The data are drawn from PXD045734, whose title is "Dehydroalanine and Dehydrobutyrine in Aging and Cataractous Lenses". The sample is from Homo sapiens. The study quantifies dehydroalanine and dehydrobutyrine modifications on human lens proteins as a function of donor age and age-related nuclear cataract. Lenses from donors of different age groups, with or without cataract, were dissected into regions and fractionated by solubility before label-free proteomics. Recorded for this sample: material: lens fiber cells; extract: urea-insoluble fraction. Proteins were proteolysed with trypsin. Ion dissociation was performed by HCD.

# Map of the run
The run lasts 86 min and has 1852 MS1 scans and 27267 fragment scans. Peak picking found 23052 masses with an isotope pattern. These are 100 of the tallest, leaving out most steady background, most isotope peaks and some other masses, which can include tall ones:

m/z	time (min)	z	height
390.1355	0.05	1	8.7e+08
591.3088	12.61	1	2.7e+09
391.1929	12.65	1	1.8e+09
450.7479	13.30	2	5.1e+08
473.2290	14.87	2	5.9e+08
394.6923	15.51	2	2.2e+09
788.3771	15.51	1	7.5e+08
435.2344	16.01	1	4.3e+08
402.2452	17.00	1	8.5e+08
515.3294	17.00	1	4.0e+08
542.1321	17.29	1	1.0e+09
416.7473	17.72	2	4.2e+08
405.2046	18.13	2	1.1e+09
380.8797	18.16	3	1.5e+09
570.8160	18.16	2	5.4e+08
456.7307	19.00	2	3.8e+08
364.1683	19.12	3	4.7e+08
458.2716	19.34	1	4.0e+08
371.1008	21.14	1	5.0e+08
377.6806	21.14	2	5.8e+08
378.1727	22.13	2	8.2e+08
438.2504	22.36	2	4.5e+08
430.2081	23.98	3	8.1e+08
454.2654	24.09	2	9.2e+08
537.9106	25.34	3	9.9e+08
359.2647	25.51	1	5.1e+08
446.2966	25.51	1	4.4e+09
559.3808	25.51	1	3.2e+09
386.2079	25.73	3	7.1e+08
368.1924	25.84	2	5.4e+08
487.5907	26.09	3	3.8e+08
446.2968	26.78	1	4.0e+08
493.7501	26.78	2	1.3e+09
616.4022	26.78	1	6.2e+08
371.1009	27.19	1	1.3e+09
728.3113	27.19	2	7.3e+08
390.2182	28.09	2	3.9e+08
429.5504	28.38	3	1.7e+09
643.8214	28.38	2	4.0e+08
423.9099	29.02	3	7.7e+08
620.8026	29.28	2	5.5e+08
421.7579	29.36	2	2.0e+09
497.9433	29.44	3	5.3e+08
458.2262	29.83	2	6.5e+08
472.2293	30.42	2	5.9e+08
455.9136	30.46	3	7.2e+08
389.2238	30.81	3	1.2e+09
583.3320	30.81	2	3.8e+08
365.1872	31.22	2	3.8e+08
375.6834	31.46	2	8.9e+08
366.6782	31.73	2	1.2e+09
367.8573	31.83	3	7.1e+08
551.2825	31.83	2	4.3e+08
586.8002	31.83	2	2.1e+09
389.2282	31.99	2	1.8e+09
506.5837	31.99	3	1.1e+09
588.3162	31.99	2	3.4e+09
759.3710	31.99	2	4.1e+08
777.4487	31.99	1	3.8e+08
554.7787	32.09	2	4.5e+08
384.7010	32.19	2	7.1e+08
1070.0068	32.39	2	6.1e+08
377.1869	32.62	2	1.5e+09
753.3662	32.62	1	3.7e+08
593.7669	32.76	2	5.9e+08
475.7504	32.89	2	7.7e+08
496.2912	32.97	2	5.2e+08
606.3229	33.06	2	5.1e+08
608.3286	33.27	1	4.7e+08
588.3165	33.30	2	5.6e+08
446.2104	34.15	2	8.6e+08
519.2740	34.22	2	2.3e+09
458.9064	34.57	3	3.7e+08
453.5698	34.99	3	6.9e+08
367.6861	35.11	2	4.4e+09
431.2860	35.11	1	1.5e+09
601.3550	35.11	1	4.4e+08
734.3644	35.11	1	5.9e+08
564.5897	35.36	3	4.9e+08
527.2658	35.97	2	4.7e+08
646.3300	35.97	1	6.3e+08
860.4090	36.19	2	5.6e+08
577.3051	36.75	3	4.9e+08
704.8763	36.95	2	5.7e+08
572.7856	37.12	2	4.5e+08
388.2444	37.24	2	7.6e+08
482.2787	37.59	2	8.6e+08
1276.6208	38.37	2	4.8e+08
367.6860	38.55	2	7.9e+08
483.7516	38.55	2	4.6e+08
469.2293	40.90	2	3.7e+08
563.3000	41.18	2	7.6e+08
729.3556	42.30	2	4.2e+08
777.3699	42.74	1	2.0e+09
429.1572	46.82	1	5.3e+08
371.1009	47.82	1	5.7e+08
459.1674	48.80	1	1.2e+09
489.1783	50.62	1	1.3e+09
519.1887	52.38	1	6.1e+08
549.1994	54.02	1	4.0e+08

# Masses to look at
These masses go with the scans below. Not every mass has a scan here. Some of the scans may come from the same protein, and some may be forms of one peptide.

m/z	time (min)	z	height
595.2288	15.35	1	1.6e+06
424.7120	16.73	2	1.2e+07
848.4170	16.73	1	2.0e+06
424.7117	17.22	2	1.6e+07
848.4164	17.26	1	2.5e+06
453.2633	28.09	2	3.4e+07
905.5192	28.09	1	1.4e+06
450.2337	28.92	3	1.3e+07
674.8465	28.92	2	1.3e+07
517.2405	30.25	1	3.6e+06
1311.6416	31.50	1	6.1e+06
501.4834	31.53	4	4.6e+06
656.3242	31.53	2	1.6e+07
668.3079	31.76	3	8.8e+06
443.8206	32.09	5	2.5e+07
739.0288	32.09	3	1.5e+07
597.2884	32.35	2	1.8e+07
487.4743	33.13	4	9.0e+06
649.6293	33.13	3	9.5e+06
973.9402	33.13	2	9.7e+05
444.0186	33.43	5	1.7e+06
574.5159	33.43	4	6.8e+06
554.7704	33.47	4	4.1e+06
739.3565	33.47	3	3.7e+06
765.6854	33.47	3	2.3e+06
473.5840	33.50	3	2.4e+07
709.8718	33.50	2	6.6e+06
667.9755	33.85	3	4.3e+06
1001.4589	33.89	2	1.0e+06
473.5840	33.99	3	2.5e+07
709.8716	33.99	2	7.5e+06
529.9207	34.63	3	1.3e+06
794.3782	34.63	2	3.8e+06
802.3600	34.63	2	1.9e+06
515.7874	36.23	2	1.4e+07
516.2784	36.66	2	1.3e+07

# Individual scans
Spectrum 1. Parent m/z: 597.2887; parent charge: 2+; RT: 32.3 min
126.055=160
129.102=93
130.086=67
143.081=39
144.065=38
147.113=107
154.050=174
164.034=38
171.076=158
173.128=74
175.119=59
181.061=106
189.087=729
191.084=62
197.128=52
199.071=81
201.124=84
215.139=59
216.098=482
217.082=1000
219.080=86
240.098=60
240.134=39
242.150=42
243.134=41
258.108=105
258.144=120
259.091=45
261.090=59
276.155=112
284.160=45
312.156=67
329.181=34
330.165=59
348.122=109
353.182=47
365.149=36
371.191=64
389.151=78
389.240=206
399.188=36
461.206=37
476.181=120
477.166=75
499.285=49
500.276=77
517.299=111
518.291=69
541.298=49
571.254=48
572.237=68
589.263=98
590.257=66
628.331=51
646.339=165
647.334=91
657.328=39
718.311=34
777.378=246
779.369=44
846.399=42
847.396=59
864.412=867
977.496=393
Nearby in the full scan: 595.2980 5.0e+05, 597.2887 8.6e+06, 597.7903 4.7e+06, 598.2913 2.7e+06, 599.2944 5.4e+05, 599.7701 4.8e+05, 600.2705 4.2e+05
Peak assignments: {"129.102": "y1-H2O", "130.086": "y1-NH3", "147.113": "y1", "173.128": "internal IS-CO", "189.087": "a2", "191.084": "internal SM-CO", "199.071": "b2-H2O", "201.124": "internal IS", "215.139": "internal Q(+0.98)I-CO", "217.082": "b2", "219.080": "internal SM", "240.098": "internal EQ-H2O", "242.150": "internal QL", "243.134": "internal Q(+0.98)I", "258.108": "internal EQ", "258.144": "y2-H2O", "261.090": "internal ME", "276.155": "y2", "312.156": "b3-H2O", "330.165": "b3", "348.122": "internal SME", "353.182": "internal EQL-H2O", "371.191": "internal EQL", "389.151": "internal MEQ", "389.240": "y3", "399.188": "b4-H2O", "461.206": "internal Q(+0.98)ISM", "476.181": "internal SMEQ", "499.285": "y4-H2O", "500.276": "y4-NH3", "517.299": "y4", "628.331": "y5-H2O", "646.339": "y5", "777.378": "y6", "846.399": "y7-H2O", "864.412": "y7", "977.496": "y8"}
Putative peptide: SQ(+0.98)ISMEQLEK (high, 98%)
Protein: Carbonic anhydrase 14 (CA14, Q9ULX7)

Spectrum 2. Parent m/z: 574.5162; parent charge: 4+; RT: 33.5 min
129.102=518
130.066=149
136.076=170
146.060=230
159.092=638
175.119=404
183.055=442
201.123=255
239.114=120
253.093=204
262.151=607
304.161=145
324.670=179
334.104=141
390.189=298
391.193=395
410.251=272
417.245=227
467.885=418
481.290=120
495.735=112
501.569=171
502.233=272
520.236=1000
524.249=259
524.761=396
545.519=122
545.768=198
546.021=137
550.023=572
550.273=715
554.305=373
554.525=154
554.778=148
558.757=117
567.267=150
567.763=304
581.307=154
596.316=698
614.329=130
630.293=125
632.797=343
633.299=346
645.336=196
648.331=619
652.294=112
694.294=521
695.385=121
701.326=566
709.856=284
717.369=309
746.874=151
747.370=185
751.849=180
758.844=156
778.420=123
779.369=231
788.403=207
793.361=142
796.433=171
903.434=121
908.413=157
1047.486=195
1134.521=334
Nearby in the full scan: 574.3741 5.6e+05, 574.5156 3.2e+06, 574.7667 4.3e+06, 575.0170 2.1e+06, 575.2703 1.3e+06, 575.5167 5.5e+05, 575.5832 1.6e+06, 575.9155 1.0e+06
Peak assignments: {"175.119": "y1", "201.123": "internal VT", "239.114": "internal TH", "253.093": "internal HD", "262.151": "y2", "324.670": "y5^2+", "390.189": "y6^2+", "391.193": "y3", "410.251": "b4-H3PO4", "467.885": "y11^3+", "481.290": "b5-H3PO4", "501.569": "y12^3+", "502.233": "internal LQEM", "520.236": "y4", "524.761": "b10-H3PO4^2+", "550.023": "prec-H3PO4^4+", "550.273": "prec-H3PO4^4+ 13C", "581.307": "b11-H3PO4^2+", "596.316": "b6-H3PO4", "630.293": "b11^2+", "632.797": "y10^2+", "633.299": "y10^2+ 13C", "645.336": "b12-H3PO4^2+", "648.331": "y5", "694.294": "b6", "695.385": "b7-H3PO4", "701.326": "y11^2+", "709.856": "b13-H3PO4^2+", "751.849": "y12^2+", "758.844": "b13^2+", "779.369": "y6", "793.361": "b7", "796.433": "b8-H3PO4", "908.413": "y7"}
Putative peptide: LRGT(+79.97)ADVTHDLQEMKEESR (fairly high, 95%)
Protein: Solute carrier family 2, facilitated glucose transporter member 1 (SLC2A1, P11166)

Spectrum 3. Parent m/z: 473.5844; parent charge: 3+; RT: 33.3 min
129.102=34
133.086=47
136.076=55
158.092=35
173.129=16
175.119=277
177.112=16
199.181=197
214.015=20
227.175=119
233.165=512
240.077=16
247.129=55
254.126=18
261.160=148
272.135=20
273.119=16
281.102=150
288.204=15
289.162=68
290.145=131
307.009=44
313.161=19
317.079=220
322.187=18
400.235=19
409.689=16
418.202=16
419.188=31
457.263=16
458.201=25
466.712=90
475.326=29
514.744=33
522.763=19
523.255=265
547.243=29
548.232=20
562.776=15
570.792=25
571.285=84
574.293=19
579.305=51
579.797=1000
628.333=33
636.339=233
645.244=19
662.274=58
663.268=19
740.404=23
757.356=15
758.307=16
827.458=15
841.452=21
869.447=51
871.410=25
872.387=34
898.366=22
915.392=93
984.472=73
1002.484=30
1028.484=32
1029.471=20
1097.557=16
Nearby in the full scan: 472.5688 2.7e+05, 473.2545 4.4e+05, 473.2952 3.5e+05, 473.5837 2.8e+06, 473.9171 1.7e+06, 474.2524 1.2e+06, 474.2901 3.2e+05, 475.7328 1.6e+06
Peak assignments: {"158.092": "y1-NH3", "175.119": "y1", "199.181": "internal LL-CO", "227.175": "internal LL", "233.165": "a2", "261.160": "b2", "272.135": "y2-H2O", "273.119": "y2-NH3", "290.145": "y2", "409.689": "y6^2+", "419.188": "y3", "458.201": "y7-NH3^2+", "466.712": "y7^2+", "514.744": "y8-NH3^2+", "523.255": "y8^2+", "548.232": "y4", "570.792": "y9-H2O^2+", "571.285": "y9-NH3^2+", "579.797": "y9^2+", "636.339": "y10^2+", "645.244": "y5-NH3", "662.274": "y5", "915.392": "y7-NH3", "1028.484": "y8-NH3"}
Putative peptide: FLLINRNEEN(+0.98)R (fairly high, 95%)
Protein: Solute carrier family 2, facilitated glucose transporter member 1 (SLC2A1, P11166)

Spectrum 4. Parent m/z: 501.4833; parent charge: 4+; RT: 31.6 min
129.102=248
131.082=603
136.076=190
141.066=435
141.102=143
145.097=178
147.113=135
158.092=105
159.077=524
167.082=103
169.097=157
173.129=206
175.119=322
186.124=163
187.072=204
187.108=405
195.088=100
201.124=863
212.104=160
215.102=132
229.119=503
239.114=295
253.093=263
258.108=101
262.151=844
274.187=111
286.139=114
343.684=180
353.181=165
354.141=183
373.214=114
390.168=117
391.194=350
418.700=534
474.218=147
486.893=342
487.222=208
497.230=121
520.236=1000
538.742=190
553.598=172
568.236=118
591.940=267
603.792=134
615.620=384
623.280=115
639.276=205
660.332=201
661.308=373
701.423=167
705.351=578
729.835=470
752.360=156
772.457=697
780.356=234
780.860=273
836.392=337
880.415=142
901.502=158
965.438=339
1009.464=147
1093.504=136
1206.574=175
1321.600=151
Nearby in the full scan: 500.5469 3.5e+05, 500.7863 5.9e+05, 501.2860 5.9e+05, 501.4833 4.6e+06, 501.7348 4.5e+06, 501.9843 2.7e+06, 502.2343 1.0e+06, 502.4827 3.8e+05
Against scan 2, this peptide measures about 292.13 Da lighter. Shared peaks include scan 2's y1, y2, y3 and y4.
Peak assignments: {"131.082": "a2", "141.066": "b2-H2O", "158.092": "y1-NH3", "159.077": "b2", "173.129": "internal VT-CO", "175.119": "y1", "187.072": "internal AD", "187.108": "internal DV-CO", "201.124": "internal VT", "212.104": "b3-H2O", "215.102": "internal DV", "229.119": "internal DL", "239.114": "internal TH", "253.093": "internal HD", "258.108": "internal QE", "262.151": "y2", "286.139": "internal ADV", "353.181": "y5^2+", "354.141": "internal THD", "390.168": "b8-H2O^2+", "391.194": "y3", "418.700": "y6^2+", "474.218": "y7-H2O^2+", "486.893": "y11^3+", "497.230": "prec-NH3^4+", "520.236": "y4", "538.742": "y8-NH3^2+", "553.598": "y13^3+", "591.940": "y14^3+", "603.792": "y9^2+", "615.620": "y15^3+", "661.308": "y10^2+", "705.351": "y5", "729.835": "y11^2+", "780.356": "y12^2+", "780.860": "y12^2+ 13C", "836.392": "y6", "965.438": "y7", "1093.504": "y8", "1206.574": "y9", "1321.600": "y10"}
Putative peptide: GTADVTHDLQEMK(+57.02)EESR (fairly high, 90%)
Protein: Solute carrier family 2, facilitated glucose transporter member 1 (SLC2A1, P11166)

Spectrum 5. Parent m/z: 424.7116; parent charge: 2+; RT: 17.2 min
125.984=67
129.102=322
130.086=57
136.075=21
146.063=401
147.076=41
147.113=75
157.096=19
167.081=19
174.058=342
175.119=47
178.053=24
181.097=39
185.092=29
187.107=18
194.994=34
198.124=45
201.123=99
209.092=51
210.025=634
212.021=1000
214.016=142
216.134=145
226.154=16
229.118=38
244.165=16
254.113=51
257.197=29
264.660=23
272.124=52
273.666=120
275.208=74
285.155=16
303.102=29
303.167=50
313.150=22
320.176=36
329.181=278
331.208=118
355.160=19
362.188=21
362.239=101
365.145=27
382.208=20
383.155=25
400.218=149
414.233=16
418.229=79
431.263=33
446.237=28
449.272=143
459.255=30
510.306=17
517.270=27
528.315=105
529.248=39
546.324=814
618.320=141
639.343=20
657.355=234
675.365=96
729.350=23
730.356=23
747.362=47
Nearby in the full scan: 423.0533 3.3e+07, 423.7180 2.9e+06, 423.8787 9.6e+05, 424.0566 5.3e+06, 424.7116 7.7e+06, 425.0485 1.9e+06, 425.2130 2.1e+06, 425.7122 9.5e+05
Peak assignments: {"129.102": "y1-H2O", "130.086": "y1-NH3", "146.063": "a1", "147.113": "y1", "157.096": "internal PS-CO", "167.081": "internal PS-H2O", "174.058": "b1", "185.092": "internal PS", "216.134": "y4-H2O^2+", "254.113": "internal PSS-H2O", "257.197": "y2-H2O", "264.660": "y5-H2O^2+", "272.124": "internal PSS", "273.666": "y5^2+", "275.208": "y2", "285.155": "internal SSK-H2O", "303.102": "b2", "303.167": "internal SSK", "329.181": "y6-H2O^2+", "362.239": "y3", "400.218": "internal PSSK", "431.263": "y4-H2O", "449.272": "y4", "528.315": "y5-H2O", "546.324": "y5", "657.355": "y6-H2O", "675.365": "y6"}
Putative peptide: (+42.01)-MEPSSKK (high, 99%)
Protein: Solute carrier family 2, facilitated glucose transporter member 1 (SLC2A1, P11166)

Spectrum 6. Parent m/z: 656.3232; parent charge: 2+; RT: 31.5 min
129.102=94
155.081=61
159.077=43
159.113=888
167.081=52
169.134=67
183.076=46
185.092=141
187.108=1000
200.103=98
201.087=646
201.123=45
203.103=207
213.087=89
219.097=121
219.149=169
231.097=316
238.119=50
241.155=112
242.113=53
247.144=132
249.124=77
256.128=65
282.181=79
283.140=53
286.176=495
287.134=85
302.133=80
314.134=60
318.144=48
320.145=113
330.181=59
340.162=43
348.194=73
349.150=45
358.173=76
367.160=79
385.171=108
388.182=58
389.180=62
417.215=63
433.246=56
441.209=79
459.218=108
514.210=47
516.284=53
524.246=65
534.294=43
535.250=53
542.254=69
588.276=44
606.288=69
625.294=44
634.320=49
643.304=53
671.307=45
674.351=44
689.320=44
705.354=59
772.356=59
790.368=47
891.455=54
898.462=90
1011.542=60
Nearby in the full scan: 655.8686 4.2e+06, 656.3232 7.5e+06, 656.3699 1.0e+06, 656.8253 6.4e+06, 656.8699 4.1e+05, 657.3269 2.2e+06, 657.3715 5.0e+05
Peak assignments: {"159.077": "internal SA", "159.113": "a2", "185.092": "internal TT-H2O", "187.108": "b2", "200.103": "internal AQ", "201.087": "y2-H2O", "203.103": "internal TT", "213.087": "internal TE-H2O", "219.097": "y2", "219.149": "internal VF-CO", "231.097": "internal TE", "247.144": "internal VF", "249.124": "internal FT", "286.176": "b3", "287.134": "internal SAQ", "302.133": "y3-H2O", "320.145": "y3", "330.181": "internal VFT-H2O", "348.194": "internal VFT", "358.173": "internal SAQA", "388.182": "internal TSAQ", "433.246": "b4", "516.284": "b5-H2O", "534.294": "b5", "674.351": "b7-H2O", "891.455": "b9"}
Putative peptide: SVVFTSAQATTEA (high, 99%)
Protein: Carbonic anhydrase 14 (CA14, Q9ULX7)

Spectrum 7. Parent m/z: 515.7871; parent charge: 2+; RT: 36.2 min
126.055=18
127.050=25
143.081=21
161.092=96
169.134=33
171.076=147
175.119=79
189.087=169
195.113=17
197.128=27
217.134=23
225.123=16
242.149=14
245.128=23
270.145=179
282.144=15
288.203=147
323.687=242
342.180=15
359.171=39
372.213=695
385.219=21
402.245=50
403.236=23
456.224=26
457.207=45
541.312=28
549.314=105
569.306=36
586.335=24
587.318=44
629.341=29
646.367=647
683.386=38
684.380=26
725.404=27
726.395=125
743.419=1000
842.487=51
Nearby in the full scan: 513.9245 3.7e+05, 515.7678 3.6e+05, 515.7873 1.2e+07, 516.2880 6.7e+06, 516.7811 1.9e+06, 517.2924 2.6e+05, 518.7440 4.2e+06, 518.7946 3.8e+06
Peak assignments: {"161.092": "a2", "169.134": "internal VP-CO", "171.076": "b2-H2O", "175.119": "y1", "189.087": "b2", "195.113": "internal PP", "197.128": "internal VP", "217.134": "internal PF-CO", "245.128": "internal PF", "270.145": "b3-H2O", "288.203": "y2", "323.687": "y5^2+", "342.180": "internal PPF", "359.171": "internal PFN", "372.213": "y6^2+", "385.219": "y3-NH3", "402.245": "y3", "456.224": "internal PPFN", "549.314": "y4", "569.306": "internal PPFNL", "646.367": "y5", "726.395": "y6-NH3", "743.419": "y6", "842.487": "y7"}
Putative peptide: TSVPPFNLR (high, 99%)
Protein: Carbonic anhydrase 14 (CA14, Q9ULX7)

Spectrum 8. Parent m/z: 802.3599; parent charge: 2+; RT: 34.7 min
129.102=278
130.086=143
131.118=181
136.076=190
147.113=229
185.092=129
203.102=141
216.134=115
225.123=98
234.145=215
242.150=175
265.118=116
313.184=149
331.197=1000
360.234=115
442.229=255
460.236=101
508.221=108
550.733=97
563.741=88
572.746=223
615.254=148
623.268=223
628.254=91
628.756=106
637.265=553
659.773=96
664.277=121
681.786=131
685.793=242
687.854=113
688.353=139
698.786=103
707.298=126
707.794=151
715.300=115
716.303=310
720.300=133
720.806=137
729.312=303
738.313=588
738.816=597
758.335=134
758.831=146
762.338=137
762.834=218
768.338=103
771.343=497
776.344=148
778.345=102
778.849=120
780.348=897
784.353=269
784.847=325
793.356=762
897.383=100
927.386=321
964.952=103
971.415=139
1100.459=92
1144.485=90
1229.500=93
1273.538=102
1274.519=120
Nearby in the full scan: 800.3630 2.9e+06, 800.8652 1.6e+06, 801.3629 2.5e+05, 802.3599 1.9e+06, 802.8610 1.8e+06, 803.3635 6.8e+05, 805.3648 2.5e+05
Peak assignments: {"129.102": "y1-H2O", "130.086": "y1-NH3", "147.113": "y1", "216.134": "y2-H2O", "225.123": "b2-NH3", "234.145": "y2", "242.150": "b2", "313.184": "y3-H2O", "331.197": "y3", "442.229": "y4-H2O", "460.236": "y4", "681.786": "y12^2+", "793.356": "prec-H2O^2+", "1144.485": "b10", "1273.538": "b11"}
Putative peptide: LQGTLFSTEEEPSK with a calcium ion in place of two protons (+37.947 Da); the site is not settled (low, 40%)
Protein: Carbonic anhydrase 14 (CA14, Q9ULX7), if the peptide is right

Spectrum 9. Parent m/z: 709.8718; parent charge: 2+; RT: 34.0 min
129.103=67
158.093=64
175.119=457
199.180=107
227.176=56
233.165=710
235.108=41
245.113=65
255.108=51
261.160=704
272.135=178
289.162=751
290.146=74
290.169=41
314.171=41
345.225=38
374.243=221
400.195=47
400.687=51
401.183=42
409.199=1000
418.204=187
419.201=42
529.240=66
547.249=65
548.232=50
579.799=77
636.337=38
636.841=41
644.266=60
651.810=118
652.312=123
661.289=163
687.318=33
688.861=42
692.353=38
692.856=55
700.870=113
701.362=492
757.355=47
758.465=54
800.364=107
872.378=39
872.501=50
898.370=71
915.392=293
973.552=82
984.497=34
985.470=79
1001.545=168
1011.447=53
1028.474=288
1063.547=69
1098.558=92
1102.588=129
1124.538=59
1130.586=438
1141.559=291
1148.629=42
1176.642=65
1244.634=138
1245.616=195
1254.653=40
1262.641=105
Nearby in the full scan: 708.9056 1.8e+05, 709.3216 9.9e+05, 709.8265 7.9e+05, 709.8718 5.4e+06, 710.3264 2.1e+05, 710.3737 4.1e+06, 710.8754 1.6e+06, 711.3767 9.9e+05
Same neutral mass as scan 3, in a different charge state. A modification may sit on another residue here, which would move the fragments between the two sites. Recurring here: scan 3's b2, y1, y9^2+ and y10^2+.
Peak assignments: {"158.093": "y1-NH3", "175.119": "y1", "199.180": "internal LL-CO", "227.176": "internal LL", "233.165": "a2", "261.160": "b2", "272.135": "y2-NH3", "289.162": "y2", "374.243": "b3", "400.195": "y3-H2O", "400.687": "y6-NH3^2+", "401.183": "y3-NH3", "409.199": "y6^2+", "418.204": "y3", "529.240": "y4-H2O", "547.249": "y4", "579.799": "y9^2+", "636.337": "y10^2+", "636.841": "y10^2+ 13C", "644.266": "y5-NH3", "661.289": "y5", "700.870": "prec-H2O^2+", "701.362": "prec-NH3^2+", "758.465": "b6", "800.364": "y6-NH3", "872.501": "b7", "915.392": "y7-NH3", "973.552": "a8", "1001.545": "b8", "1028.474": "y8-NH3", "1102.588": "a9", "1130.586": "b9", "1141.559": "y9-NH3", "1244.634": "b10", "1254.653": "y10-NH3"}
Putative peptide: FLLIN(+0.98)RNEENR (high, 99%)
Protein: Solute carrier family 2, facilitated glucose transporter member 1 (SLC2A1, P11166)

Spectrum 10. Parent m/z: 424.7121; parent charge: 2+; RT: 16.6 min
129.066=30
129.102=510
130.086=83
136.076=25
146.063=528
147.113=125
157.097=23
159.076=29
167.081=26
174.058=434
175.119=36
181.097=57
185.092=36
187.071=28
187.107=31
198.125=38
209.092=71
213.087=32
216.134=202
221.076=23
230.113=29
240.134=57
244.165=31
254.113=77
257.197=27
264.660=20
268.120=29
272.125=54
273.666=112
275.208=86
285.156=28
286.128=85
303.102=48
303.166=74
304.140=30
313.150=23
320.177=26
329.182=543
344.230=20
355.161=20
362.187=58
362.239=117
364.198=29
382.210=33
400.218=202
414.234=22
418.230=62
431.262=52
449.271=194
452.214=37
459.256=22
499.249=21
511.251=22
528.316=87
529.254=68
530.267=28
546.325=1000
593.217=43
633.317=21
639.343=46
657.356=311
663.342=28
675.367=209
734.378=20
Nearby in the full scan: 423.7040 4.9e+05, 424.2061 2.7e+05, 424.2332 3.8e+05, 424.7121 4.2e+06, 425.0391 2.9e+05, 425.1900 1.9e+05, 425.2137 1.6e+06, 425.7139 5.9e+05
Same precursor as scan 5. Recurring here: scan 5's b2, y1, y2, y3, y4, y5, y5^2+ and y6.
Peak assignments: {"129.102": "y1-H2O", "130.086": "y1-NH3", "146.063": "a1", "147.113": "y1", "157.097": "internal PS-CO", "167.081": "internal PS-H2O", "174.058": "b1", "185.092": "internal PS", "216.134": "y4-H2O^2+", "254.113": "internal PSS-H2O", "257.197": "y2-H2O", "264.660": "y5-H2O^2+", "272.125": "internal PSS", "273.666": "y5^2+", "275.208": "y2", "285.156": "internal SSK-H2O", "303.102": "b2", "303.166": "internal SSK", "329.182": "y6-H2O^2+", "344.230": "y3-H2O", "362.239": "y3", "400.218": "internal PSSK", "431.262": "y4-H2O", "449.271": "y4", "528.316": "y5-H2O", "546.325": "y5", "657.356": "y6-H2O", "675.367": "y6"}
Putative peptide: (+42.01)-MEPSSKK (high, 99%)
Protein: Solute carrier family 2, facilitated glucose transporter member 1 (SLC2A1, P11166)

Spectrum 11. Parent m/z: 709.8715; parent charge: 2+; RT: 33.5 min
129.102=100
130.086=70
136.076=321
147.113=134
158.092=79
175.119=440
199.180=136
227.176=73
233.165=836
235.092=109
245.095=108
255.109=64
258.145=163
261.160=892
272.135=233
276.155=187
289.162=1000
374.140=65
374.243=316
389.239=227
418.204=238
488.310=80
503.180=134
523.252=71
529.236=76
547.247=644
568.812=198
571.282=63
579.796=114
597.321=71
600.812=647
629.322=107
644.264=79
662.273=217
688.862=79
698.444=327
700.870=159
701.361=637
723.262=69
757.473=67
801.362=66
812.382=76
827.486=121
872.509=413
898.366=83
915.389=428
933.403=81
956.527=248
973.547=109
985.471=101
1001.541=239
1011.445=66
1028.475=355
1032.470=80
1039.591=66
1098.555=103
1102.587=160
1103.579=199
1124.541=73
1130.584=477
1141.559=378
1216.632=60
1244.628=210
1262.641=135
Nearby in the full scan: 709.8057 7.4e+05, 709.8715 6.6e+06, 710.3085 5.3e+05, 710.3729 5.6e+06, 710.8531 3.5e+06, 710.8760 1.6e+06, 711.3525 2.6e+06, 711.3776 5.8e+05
Same precursor as scan 9 and at about the same time. A modification may sit on another residue here, which would move the fragments between the two sites. The peaks in common include that scan's b8, b9, b10, y1, y2, y3, y4 and y9^2+.
Peak assignments: {"158.092": "y1-NH3", "175.119": "y1", "199.180": "internal LL-CO", "227.176": "internal LL", "233.165": "a2", "261.160": "b2", "272.135": "y2-NH3", "289.162": "y2", "374.243": "b3", "418.204": "y3", "523.252": "y8^2+", "529.236": "y4-H2O", "547.247": "y4", "571.282": "y9-NH3^2+", "579.796": "y9^2+", "644.264": "y5-H2O", "662.273": "y5", "700.870": "prec-H2O^2+", "701.361": "prec-NH3^2+", "757.473": "b6", "915.389": "y7-NH3", "973.547": "a8", "1001.541": "b8", "1028.475": "y8-NH3", "1102.587": "a9", "1130.584": "b9", "1141.559": "y9-NH3", "1216.632": "a10", "1244.628": "b10"}
Putative peptide: FLLINRN(+0.98)EENR (high, 99%)
Protein: Solute carrier family 2, facilitated glucose transporter member 1 (SLC2A1, P11166)

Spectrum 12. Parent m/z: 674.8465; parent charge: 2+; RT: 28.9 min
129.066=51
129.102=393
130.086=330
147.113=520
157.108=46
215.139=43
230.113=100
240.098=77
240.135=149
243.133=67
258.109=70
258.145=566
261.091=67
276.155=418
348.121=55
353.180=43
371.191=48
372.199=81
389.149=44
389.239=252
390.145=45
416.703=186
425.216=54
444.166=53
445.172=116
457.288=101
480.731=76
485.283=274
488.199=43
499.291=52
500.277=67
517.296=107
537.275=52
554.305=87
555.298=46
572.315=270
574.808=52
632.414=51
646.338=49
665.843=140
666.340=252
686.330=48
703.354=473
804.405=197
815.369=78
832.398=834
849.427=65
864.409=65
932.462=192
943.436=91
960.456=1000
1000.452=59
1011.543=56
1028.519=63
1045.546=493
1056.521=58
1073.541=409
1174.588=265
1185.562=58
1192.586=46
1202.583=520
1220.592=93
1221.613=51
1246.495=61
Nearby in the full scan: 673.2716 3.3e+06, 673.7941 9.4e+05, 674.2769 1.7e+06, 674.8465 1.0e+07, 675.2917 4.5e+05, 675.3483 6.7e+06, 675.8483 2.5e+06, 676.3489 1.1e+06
Compared with scan 1, the neutral mass is about 155.12 Da heavier. Recurring here: scan 1's y1, y2, y3, y4, y5 and y7. Shifted by that mass: scan 1's b2 to 372.199 (b3 here), b3 to 485.283 (b4 here).
Peak assignments: {"129.102": "y1-H2O", "130.086": "y1-NH3", "147.113": "y1", "215.139": "internal LE-CO", "230.113": "internal EQ-CO", "240.098": "internal EQ-H2O", "243.133": "internal LE", "258.109": "internal EQ", "258.145": "y2-H2O", "261.091": "internal ME", "276.155": "y2", "348.121": "internal SME", "353.180": "internal EQL-H2O", "371.191": "internal EQL", "372.199": "b3", "389.149": "internal MEQ", "389.239": "y3", "416.703": "b7^2+", "457.288": "a4", "480.731": "b8^2+", "485.283": "b4", "499.291": "y4-H2O", "517.296": "y4", "537.275": "b9^2+", "554.305": "b5-H2O", "572.315": "b5", "646.338": "y5", "665.843": "prec-H2O^2+", "666.340": "prec-NH3^2+", "686.330": "b6-NH3", "703.354": "b6", "804.405": "a7", "815.369": "b7-NH3", "832.398": "b7", "864.409": "y7", "932.462": "a8", "943.436": "b8-NH3", "960.456": "b8", "1045.546": "a9", "1056.521": "b9-NH3", "1073.541": "b9", "1174.588": "a10", "1185.562": "b10-NH3", "1192.586": "y10", "1202.583": "b10"}
Putative peptide: RSQISMEQLEK (high, 99%)
Protein: Carbonic anhydrase 14 (CA14, Q9ULX7)

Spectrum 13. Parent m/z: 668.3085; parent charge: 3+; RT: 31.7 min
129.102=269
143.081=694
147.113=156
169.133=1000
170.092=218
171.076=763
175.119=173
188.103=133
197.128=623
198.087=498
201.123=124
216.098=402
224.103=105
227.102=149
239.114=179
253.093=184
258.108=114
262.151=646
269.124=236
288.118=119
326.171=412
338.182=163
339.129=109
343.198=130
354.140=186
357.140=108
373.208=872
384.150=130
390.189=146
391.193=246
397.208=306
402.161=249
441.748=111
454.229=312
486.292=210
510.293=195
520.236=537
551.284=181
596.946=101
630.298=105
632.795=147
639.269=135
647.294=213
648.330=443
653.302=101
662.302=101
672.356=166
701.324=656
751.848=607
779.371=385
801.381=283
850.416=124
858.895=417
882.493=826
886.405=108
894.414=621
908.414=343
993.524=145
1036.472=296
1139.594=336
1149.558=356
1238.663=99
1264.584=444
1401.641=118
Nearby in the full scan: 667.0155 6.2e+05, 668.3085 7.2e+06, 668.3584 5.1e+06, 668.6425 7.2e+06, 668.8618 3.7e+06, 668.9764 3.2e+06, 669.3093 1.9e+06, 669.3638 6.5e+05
Same neutral mass as scan 4, at another charge and at about the same time. A modification may sit on another residue here, which would move the fragments between the two sites. Recurring here: that scan's y1, y2, y3 and y4.
Peak assignments: {"175.119": "y1", "188.103": "a2", "198.087": "b2-H2O", "201.123": "internal VT", "216.098": "b2", "239.114": "internal TH", "253.093": "internal HD", "258.108": "internal QE", "262.151": "y2", "269.124": "b3-H2O", "288.118": "internal TAD", "338.182": "internal VTH", "354.140": "internal THD", "384.150": "b4-H2O", "390.189": "y6^2+", "391.193": "y3", "402.161": "b4", "520.236": "y4", "630.298": "y16^3+", "632.795": "y10^2+", "648.330": "y5", "662.302": "prec-H2O^3+", "701.324": "y11^2+", "751.848": "y12^2+", "779.371": "y6", "801.381": "y13^2+", "858.895": "y14^2+", "894.414": "y15^2+", "908.414": "y7", "1036.472": "y8", "1149.558": "y9", "1264.584": "y10", "1401.641": "y11"}
Putative peptide: (+57.02)-GTADVTHDLQEMKEESR (medium, 70%)
Protein: Solute carrier family 2, facilitated glucose transporter member 1 (SLC2A1, P11166), if the peptide is right

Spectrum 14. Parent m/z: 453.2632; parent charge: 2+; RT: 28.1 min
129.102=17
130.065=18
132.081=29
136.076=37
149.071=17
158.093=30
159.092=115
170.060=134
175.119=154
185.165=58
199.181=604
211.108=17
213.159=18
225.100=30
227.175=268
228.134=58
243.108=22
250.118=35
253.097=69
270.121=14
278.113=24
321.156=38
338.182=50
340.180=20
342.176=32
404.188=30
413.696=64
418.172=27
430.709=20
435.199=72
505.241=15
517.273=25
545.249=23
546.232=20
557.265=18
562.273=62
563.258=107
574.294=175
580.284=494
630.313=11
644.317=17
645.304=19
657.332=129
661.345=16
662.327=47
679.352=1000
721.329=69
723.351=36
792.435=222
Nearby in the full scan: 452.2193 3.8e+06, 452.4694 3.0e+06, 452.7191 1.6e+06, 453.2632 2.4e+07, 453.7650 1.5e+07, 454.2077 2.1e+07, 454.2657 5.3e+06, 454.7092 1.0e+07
Peak assignments: {"136.076": "imm. Y", "158.093": "y1-NH3", "175.119": "y1", "185.165": "internal LV-CO", "199.181": "a2", "213.159": "internal LV", "227.175": "b2", "228.134": "internal VQ", "243.108": "internal QN", "250.118": "internal NY-CO", "278.113": "internal NY", "321.156": "y2-NH3", "338.182": "y2", "340.180": "y5^2+", "342.176": "internal VQN", "435.199": "y3-NH3", "505.241": "internal VQNY", "562.273": "y4-H2O", "563.258": "y4-NH3", "580.284": "y4", "662.327": "y5-NH3", "679.352": "y5", "792.435": "y6"}
Putative peptide: LLVQNYR (high, 99%)
Protein: Carbonic anhydrase 14 (CA14, Q9ULX7)
Further peaks fit a co-eluting peptide: WM(+15.99)GLNDR, charge 2, m/z 454.21; its peaks: y3 404.188, y4 517.273, y5 574.294, y6 721.329

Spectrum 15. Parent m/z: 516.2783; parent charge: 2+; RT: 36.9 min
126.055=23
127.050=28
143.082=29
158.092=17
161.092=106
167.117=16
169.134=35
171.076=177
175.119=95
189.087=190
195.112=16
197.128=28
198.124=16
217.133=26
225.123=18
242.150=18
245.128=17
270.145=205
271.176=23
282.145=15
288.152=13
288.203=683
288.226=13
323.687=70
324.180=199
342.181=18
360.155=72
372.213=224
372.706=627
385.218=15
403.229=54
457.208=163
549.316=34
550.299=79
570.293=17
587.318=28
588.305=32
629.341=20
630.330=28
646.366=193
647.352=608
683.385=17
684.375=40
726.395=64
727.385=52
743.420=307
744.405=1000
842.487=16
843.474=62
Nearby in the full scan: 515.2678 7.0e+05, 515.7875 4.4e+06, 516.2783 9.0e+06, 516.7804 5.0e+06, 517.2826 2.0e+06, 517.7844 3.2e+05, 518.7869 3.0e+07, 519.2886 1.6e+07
Relative to scan 7, this peptide measures about 0.98 Da heavier. The peaks in common include that scan's b2, y1 and y2. Moved by the same mass, divided by the ion's charge: scan 7's y3 to 403.229, y4 to 550.299, y5 to 647.352, y5^2+ to 324.180, y6 to 744.405.
Peak assignments: {"158.092": "y1-NH3", "161.092": "a2", "167.117": "internal PP-CO", "169.134": "internal VP-CO", "171.076": "b2-H2O", "175.119": "y1", "189.087": "b2", "195.112": "internal PP", "197.128": "internal VP", "217.133": "internal PF-CO", "245.128": "internal PF", "270.145": "b3-H2O", "271.176": "y2-NH3", "288.203": "y2", "324.180": "y5^2+", "342.181": "internal PPF", "360.155": "internal PFN(+0.98)", "372.706": "y6^2+", "385.218": "y3-H2O", "403.229": "y3", "457.208": "internal PPFN(+0.98)", "550.299": "y4", "570.293": "internal PPFN(+0.98)L", "630.330": "y5-NH3", "647.352": "y5", "727.385": "y6-NH3", "744.405": "y6", "843.474": "y7"}
Putative peptide: TSVPPFN(+0.98)LR (high, 99%)
Protein: Carbonic anhydrase 14 (CA14, Q9ULX7)

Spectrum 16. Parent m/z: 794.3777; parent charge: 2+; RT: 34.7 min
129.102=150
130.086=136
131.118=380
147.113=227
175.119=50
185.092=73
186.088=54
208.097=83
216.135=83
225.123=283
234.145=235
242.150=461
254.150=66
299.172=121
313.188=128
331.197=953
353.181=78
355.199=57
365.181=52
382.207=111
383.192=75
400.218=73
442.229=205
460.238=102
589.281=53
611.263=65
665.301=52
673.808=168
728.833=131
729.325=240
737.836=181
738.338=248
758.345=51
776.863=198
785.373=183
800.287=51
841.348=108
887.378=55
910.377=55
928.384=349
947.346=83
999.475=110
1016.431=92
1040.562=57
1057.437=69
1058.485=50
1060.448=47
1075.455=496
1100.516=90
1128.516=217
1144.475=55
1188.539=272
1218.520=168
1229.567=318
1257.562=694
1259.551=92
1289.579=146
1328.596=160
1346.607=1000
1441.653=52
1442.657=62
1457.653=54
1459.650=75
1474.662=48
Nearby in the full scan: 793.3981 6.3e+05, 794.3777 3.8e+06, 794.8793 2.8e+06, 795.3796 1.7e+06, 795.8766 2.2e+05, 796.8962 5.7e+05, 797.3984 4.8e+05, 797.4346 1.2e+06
Peak assignments: {"129.102": "y1-H2O", "130.086": "y1-NH3", "147.113": "y1", "185.092": "internal PS", "186.088": "internal QG", "216.135": "y2-H2O", "225.123": "b2-NH3", "234.145": "y2", "242.150": "b2", "299.172": "b3", "313.188": "y3-H2O", "331.197": "y3", "382.207": "b4-H2O", "383.192": "b4-NH3", "400.218": "b4", "442.229": "y4-H2O", "460.238": "y4", "589.281": "y5", "665.301": "y12-NH3^2+", "673.808": "y12^2+", "728.833": "y13-H2O^2+", "729.325": "y13-NH3^2+", "737.836": "y13^2+", "738.338": "y13^2+ 13C", "785.373": "prec-H2O^2+", "841.348": "y7", "910.377": "y8-H2O", "928.384": "y8", "999.475": "b9", "1057.437": "y9-H2O", "1075.455": "y9", "1100.516": "a10", "1128.516": "b10", "1188.539": "y10", "1229.567": "a11", "1257.562": "b11", "1289.579": "y11", "1328.596": "y12-H2O", "1346.607": "y12", "1441.653": "b13", "1442.657": "b13 13C", "1474.662": "y13"}
Putative peptide: LQGTLFSTEEEPSK with a sodium ion in place of a proton (+21.982 Da); the site is not settled (fairly high, 90%)
Protein: Carbonic anhydrase 14 (CA14, Q9ULX7)

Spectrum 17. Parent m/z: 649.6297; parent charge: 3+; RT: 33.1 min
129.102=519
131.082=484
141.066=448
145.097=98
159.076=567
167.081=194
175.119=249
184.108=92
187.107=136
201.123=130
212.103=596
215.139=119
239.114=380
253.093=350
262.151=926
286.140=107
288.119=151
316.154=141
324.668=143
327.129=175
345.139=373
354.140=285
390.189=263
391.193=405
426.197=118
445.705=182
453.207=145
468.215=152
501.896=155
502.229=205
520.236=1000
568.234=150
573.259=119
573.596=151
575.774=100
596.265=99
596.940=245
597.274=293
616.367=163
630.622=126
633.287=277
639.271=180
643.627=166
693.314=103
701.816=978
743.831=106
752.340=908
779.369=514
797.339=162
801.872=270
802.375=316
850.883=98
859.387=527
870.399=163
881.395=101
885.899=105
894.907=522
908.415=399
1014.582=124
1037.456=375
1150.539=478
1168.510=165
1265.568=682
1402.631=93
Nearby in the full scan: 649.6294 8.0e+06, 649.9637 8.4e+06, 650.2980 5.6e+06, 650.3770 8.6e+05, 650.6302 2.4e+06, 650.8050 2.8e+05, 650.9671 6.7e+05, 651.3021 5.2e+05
Against scan 4, this peptide measures about 56.04 Da lighter. Shared peaks include that scan's b2, y1, y2, y3 and y4. Shifted by that mass, divided by the ion's charge: scan 4's y8 to 1037.456, y9 to 1150.539, y9^2+ to 575.774, y10 to 1265.568, y10^2+ to 633.287.
Peak assignments: {"131.082": "a2", "141.066": "b2-H2O", "159.076": "b2", "175.119": "y1", "201.123": "internal VT", "212.103": "b3-H2O", "239.114": "internal TH", "253.093": "internal HD", "262.151": "y2", "286.140": "internal ADV", "288.119": "internal TAD", "316.154": "y5-NH3^2+", "324.668": "y5^2+", "327.129": "b4-H2O", "345.139": "b4", "354.140": "internal THD", "390.189": "y6^2+", "391.193": "y3", "426.197": "b5-H2O", "445.705": "y7-H2O^2+", "453.207": "internal DVTH", "502.229": "y4-H2O", "520.236": "y4", "573.259": "y14^3+", "573.596": "y14^3+ 13C", "575.774": "y9^2+", "596.940": "y15^3+", "597.274": "y15^3+ 13C", "630.622": "y16^3+", "633.287": "y10^2+", "643.627": "prec-H2O^3+", "701.816": "y11^2+", "743.831": "y12-NH3^2+", "752.340": "y12^2+", "779.369": "y6", "797.339": "b8", "801.872": "y13^2+", "802.375": "y13^2+ 13C", "859.387": "y14^2+", "885.899": "y15-H2O^2+", "894.907": "y15^2+", "908.415": "y7", "1037.456": "y8", "1150.539": "y9", "1168.510": "b11", "1265.568": "y10", "1402.631": "y11"}
Putative peptide: GTADVTHDLQ(+0.98)EMKEESR (high, 99%)
Protein: Solute carrier family 2, facilitated glucose transporter member 1 (SLC2A1, P11166)

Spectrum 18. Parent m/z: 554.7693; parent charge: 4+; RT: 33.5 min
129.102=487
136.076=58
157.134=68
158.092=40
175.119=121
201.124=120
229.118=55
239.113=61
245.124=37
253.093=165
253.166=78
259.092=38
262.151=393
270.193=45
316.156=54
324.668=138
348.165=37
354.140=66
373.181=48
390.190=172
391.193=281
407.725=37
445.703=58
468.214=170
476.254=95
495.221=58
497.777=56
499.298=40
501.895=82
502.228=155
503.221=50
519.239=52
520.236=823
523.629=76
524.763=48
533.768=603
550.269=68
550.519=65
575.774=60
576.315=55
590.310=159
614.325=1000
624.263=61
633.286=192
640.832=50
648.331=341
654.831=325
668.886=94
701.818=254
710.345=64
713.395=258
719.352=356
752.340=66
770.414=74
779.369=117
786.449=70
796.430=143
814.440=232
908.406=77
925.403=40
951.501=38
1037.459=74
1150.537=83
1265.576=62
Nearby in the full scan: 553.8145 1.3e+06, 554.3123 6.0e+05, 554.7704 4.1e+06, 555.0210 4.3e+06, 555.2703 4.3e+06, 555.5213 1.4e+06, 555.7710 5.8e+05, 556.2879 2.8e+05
Compared with scan 17, the neutral mass is about 269.18 Da heavier. Recurring here: that scan's y7, y8, y9, y9^2+, y10, y10^2+, y11^2+ and y12^2+. Moved by the same mass: that scan's b4 to 614.325 (b6 here).
Peak assignments: {"158.092": "y1-NH3", "175.119": "y1", "201.124": "internal VT", "229.118": "internal DL", "239.113": "internal TH", "245.124": "y2-NH3", "253.093": "internal HD", "253.166": "b2-NH3", "259.092": "internal Q(+0.98)E", "262.151": "y2", "270.193": "b2", "316.156": "y5-NH3^2+", "324.668": "y5^2+", "354.140": "internal THD", "373.181": "y3-H2O", "390.190": "y6^2+", "391.193": "y3", "407.725": "b8^2+", "445.703": "y7-H2O^2+", "468.214": "y11^3+", "476.254": "b9^2+", "495.221": "internal HDLQ(+0.98)", "499.298": "b5", "501.895": "y12^3+", "502.228": "y4-H2O", "503.221": "internal LQ(+0.98)EM", "520.236": "y4", "524.763": "b10-H2O^2+", "533.768": "b10^2+", "550.269": "prec-H2O^4+", "550.519": "prec-NH3^4+", "575.774": "y9^2+", "590.310": "b11^2+", "614.325": "b6", "633.286": "y10^2+", "648.331": "y5", "654.831": "b12^2+", "701.818": "y11^2+", "710.345": "b13-H2O^2+", "713.395": "b7", "719.352": "b13^2+", "752.340": "y12^2+", "779.369": "y6", "786.449": "a8", "796.430": "b8-H2O", "814.440": "b8", "908.406": "y7", "951.501": "b9", "1037.459": "y8", "1150.537": "y9", "1265.576": "y10"}
Putative peptide: LRGTADVTHDLQ(+0.98)EMKEESR (high, 99%)
Protein: Solute carrier family 2, facilitated glucose transporter member 1 (SLC2A1, P11166)

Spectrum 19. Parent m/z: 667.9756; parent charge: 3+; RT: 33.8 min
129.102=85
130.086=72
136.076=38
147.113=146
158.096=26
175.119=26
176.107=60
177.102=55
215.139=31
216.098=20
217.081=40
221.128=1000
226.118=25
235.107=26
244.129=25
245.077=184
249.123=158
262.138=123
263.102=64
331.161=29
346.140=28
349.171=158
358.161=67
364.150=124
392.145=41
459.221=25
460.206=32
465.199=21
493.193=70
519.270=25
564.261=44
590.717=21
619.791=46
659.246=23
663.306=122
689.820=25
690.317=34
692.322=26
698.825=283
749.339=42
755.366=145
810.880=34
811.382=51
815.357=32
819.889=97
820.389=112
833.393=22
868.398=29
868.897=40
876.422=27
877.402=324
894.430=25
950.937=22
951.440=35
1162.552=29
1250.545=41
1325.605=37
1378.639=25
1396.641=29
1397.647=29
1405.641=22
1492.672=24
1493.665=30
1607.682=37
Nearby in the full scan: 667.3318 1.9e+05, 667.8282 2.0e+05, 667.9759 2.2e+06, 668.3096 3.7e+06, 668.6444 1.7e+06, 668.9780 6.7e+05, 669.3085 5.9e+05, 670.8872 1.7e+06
Peak assignments: {"129.102": "y1-H2O", "130.086": "y1-NH3", "147.113": "y1", "216.098": "internal SQ", "217.081": "internal DE-CO", "221.128": "a2", "235.107": "internal FD-CO", "244.129": "y2-H2O", "245.077": "internal DE", "249.123": "b2", "262.138": "y2", "263.102": "internal FD", "331.161": "y3-H2O", "346.140": "b3-H2O", "349.171": "y3", "358.161": "internal DEI", "364.150": "b3", "392.145": "internal FDE", "459.221": "y4-H2O", "460.206": "y4-NH3", "465.199": "a4", "493.193": "b4", "564.261": "y5", "619.791": "y12^2+", "663.306": "y13^2+", "689.820": "y14-H2O^2+", "690.317": "y14-NH3^2+", "692.322": "y7", "698.825": "y14^2+", "749.339": "y8", "755.366": "y15^2+", "810.880": "y16-H2O^2+", "811.382": "y16-NH3^2+", "819.889": "y16^2+", "820.389": "y16^2+ 13C", "868.398": "y17-H2O^2+", "868.897": "y17-NH3^2+", "877.402": "y17^2+", "950.937": "y18^2+", "951.440": "y18^2+ 13C", "1325.605": "y13", "1378.639": "y14-H2O", "1396.641": "y14", "1397.647": "y14 13C"}
Putative peptide: TFDEIASGFRQ(+0.98)GGASQSDK (fairly high, 90%)
Protein: Solute carrier family 2, facilitated glucose transporter member 1 (SLC2A1, P11166)

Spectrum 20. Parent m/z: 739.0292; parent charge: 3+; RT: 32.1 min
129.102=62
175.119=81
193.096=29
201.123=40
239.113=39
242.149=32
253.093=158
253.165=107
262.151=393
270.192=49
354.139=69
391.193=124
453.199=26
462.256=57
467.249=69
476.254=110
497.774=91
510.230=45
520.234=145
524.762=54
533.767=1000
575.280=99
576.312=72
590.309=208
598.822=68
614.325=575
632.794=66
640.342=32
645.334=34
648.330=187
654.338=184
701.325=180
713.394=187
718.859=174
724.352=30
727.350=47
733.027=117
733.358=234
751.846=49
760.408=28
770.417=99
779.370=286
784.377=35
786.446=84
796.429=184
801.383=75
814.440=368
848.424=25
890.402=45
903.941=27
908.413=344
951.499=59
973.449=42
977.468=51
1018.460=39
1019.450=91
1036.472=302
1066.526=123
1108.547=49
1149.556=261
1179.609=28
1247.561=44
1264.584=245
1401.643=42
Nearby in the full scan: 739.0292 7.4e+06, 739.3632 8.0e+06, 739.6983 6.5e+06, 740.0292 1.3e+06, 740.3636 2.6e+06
Against scan 18, this peptide measures about 0.98 Da lighter. Shared peaks include scan 18's b11^2+, y1, y2, y3, y4, y5, y6 and y7. Shifted by that mass, divided by the ion's charge: that scan's b12^2+ to 654.338, b13^2+ to 718.859, y8 to 1036.472, y9 to 1149.556, y9^2+ to 575.280.
Peak assignments: {"175.119": "y1", "201.123": "internal VT", "239.113": "internal TH", "242.149": "internal LQ", "253.093": "internal HD", "253.165": "b2-NH3", "262.151": "y2", "270.192": "b2", "354.139": "internal THD", "391.193": "y3", "467.249": "b9-H2O^2+", "476.254": "b9^2+", "510.230": "y8-NH3^2+", "520.234": "y4", "524.762": "b10-H2O^2+", "533.767": "b10^2+", "575.280": "y9^2+", "590.309": "b11^2+", "614.325": "b6", "632.794": "y10^2+", "645.334": "b12-H2O^2+", "648.330": "y5", "654.338": "b12^2+", "701.325": "y11^2+", "713.394": "b7", "718.859": "b13^2+", "733.027": "prec-H2O^3+", "733.358": "prec-NH3^3+", "751.846": "y12^2+", "779.370": "y6", "784.377": "b14^2+", "786.446": "a8", "796.429": "b8-H2O", "801.383": "y13^2+", "814.440": "b8", "848.424": "b15^2+", "890.402": "y7-H2O", "903.941": "b16-H2O^2+", "908.413": "y7", "951.499": "b9", "973.449": "y17^2+", "977.468": "b17^2+", "1018.460": "y8-H2O", "1019.450": "y8-NH3", "1036.472": "y8", "1066.526": "b10", "1149.556": "y9", "1179.609": "b11", "1247.561": "y10-NH3", "1264.584": "y10", "1401.643": "y11"}
Putative peptide: LRGTADVTHDLQEMKEESR (high, 99%)
Protein: Solute carrier family 2, facilitated glucose transporter member 1 (SLC2A1, P11166)

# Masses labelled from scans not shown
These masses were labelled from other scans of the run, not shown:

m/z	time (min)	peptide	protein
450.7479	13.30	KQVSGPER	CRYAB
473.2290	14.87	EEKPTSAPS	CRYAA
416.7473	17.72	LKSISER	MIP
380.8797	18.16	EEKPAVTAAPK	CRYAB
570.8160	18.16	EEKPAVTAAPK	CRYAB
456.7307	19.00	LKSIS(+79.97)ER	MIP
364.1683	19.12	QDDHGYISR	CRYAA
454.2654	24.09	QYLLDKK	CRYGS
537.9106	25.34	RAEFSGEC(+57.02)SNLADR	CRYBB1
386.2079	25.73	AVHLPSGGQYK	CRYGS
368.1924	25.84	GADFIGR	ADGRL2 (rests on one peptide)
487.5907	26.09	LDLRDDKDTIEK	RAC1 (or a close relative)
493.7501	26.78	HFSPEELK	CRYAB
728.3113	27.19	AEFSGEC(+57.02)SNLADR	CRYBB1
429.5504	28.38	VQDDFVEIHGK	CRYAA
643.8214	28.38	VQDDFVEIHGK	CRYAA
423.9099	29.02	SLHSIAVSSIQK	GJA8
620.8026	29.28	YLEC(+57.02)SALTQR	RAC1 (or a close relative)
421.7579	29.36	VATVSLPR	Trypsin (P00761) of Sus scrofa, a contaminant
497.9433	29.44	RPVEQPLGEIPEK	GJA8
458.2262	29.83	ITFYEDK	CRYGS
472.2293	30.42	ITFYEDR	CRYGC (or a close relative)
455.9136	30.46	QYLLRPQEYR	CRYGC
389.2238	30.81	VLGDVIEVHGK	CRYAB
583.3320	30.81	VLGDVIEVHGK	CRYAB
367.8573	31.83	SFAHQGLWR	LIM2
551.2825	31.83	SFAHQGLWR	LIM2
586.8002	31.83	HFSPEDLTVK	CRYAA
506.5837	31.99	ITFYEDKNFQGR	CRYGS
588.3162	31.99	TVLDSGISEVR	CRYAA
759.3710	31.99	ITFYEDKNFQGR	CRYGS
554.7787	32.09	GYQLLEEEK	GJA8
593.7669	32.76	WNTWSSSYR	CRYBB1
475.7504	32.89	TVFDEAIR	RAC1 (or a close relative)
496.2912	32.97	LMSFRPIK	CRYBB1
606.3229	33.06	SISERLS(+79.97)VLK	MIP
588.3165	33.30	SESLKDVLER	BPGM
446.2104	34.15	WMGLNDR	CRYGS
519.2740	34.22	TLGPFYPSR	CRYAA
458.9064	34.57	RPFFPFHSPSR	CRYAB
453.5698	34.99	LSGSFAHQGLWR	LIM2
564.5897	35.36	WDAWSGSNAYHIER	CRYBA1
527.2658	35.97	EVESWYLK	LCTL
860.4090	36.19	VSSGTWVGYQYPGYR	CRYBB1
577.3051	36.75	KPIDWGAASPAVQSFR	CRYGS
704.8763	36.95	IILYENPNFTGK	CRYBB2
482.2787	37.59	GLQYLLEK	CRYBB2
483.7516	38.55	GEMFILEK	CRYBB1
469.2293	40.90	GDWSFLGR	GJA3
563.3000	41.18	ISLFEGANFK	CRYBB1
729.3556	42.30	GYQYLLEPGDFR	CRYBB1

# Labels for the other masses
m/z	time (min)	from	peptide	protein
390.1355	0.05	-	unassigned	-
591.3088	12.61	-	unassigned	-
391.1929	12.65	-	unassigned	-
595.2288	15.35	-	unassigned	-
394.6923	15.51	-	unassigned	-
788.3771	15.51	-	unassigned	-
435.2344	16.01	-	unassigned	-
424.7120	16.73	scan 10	(+42.01)-MEPSSKK	SLC2A1
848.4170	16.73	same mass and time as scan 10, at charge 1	(+42.01)-MEPSSKK	SLC2A1
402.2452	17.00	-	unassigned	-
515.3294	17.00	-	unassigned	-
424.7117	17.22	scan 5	(+42.01)-MEPSSKK	SLC2A1
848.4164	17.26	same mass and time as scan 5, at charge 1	(+42.01)-MEPSSKK	SLC2A1
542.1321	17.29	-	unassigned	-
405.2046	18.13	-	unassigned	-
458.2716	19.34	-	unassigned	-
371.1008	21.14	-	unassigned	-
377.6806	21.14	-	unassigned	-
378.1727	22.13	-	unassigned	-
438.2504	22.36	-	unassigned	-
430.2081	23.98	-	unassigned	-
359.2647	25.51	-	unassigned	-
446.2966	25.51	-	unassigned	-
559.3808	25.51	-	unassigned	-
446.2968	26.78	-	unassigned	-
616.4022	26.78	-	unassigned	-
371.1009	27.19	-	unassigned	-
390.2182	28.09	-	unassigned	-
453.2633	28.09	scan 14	LLVQNYR	CA14
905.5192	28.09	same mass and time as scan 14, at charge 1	LLVQNYR	CA14
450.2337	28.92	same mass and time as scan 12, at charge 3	RSQISMEQLEK	CA14
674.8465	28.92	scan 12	RSQISMEQLEK	CA14
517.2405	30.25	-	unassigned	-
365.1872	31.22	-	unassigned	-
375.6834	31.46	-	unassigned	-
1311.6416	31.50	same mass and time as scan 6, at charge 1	SVVFTSAQATTEA	CA14
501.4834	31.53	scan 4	GTADVTHDLQEMK(+57.02)EESR	SLC2A1
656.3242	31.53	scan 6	SVVFTSAQATTEA	CA14
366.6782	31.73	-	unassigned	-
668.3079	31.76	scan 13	(+57.02)-GTADVTHDLQEMKEESR (uncertain)	SLC2A1, if the peptide is right
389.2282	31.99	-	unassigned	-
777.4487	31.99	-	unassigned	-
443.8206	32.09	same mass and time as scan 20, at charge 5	LRGTADVTHDLQEMKEESR	SLC2A1
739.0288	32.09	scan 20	LRGTADVTHDLQEMKEESR	SLC2A1
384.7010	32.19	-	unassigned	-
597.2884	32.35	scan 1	SQ(+0.98)ISMEQLEK	CA14
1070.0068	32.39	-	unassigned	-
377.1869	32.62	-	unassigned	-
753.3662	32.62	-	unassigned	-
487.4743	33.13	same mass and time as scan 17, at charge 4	GTADVTHDLQ(+0.98)EMKEESR	SLC2A1
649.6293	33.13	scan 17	GTADVTHDLQ(+0.98)EMKEESR	SLC2A1
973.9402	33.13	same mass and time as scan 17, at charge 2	GTADVTHDLQ(+0.98)EMKEESR	SLC2A1
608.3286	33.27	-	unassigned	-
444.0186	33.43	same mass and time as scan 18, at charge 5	LRGTADVTHDLQ(+0.98)EMKEESR	SLC2A1
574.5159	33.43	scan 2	LRGT(+79.97)ADVTHDLQEMKEESR	SLC2A1
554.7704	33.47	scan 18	LRGTADVTHDLQ(+0.98)EMKEESR	SLC2A1
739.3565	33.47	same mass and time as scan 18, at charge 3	LRGTADVTHDLQ(+0.98)EMKEESR	SLC2A1
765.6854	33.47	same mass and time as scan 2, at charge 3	LRGT(+79.97)ADVTHDLQEMKEESR	SLC2A1
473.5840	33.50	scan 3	FLLINRNEEN(+0.98)R	SLC2A1
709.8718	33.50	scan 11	FLLINRN(+0.98)EENR	SLC2A1
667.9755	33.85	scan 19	TFDEIASGFRQ(+0.98)GGASQSDK	SLC2A1
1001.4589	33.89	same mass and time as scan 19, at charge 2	TFDEIASGFRQ(+0.98)GGASQSDK	SLC2A1
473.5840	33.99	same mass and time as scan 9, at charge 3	FLLIN(+0.98)RNEENR	SLC2A1
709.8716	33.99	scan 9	FLLIN(+0.98)RNEENR	SLC2A1
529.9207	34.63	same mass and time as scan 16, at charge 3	LQGTLFSTEEEPSK + a sodium ion in place of a proton (+21.982 Da) (site open)	CA14
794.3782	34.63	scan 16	LQGTLFSTEEEPSK with a sodium ion in place of a proton (+21.982 Da) (unlocalised)	CA14
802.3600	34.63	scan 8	LQGTLFSTEEEPSK plus a calcium ion in place of two protons (+37.947 Da), site not determined (only a guess)	CA14, if the peptide is right
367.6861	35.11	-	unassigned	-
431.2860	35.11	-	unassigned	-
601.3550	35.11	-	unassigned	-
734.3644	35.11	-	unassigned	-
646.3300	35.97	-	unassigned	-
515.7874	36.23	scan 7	TSVPPFNLR	CA14
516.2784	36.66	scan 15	TSVPPFN(+0.98)LR	CA14
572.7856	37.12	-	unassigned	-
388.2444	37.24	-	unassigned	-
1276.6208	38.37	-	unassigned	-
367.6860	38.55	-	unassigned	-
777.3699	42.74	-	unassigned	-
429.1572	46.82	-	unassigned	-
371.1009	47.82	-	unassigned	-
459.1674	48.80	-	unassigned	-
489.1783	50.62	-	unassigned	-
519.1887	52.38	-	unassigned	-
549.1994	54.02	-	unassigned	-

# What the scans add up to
- Scans 1, 6, 7, 12, 14, 15 and 16: 6 peptides of Carbonic anhydrase 14 (CA14, Q9ULX7). These scans cover residues 191-199, 233-264 and 325-337 of its 337 residues. Scan 8 may belong here too.
- Scans 2, 3, 4, 5, 9, 10, 11, 17, 18, 19 and 20: 5 peptides of Solute carrier family 2, facilitated glucose transporter member 1 (SLC2A1, P11166). These scans cover residues 1-7, 213-223, 231-249 and 459-477 of its 492 residues. Scan 13 may belong here too.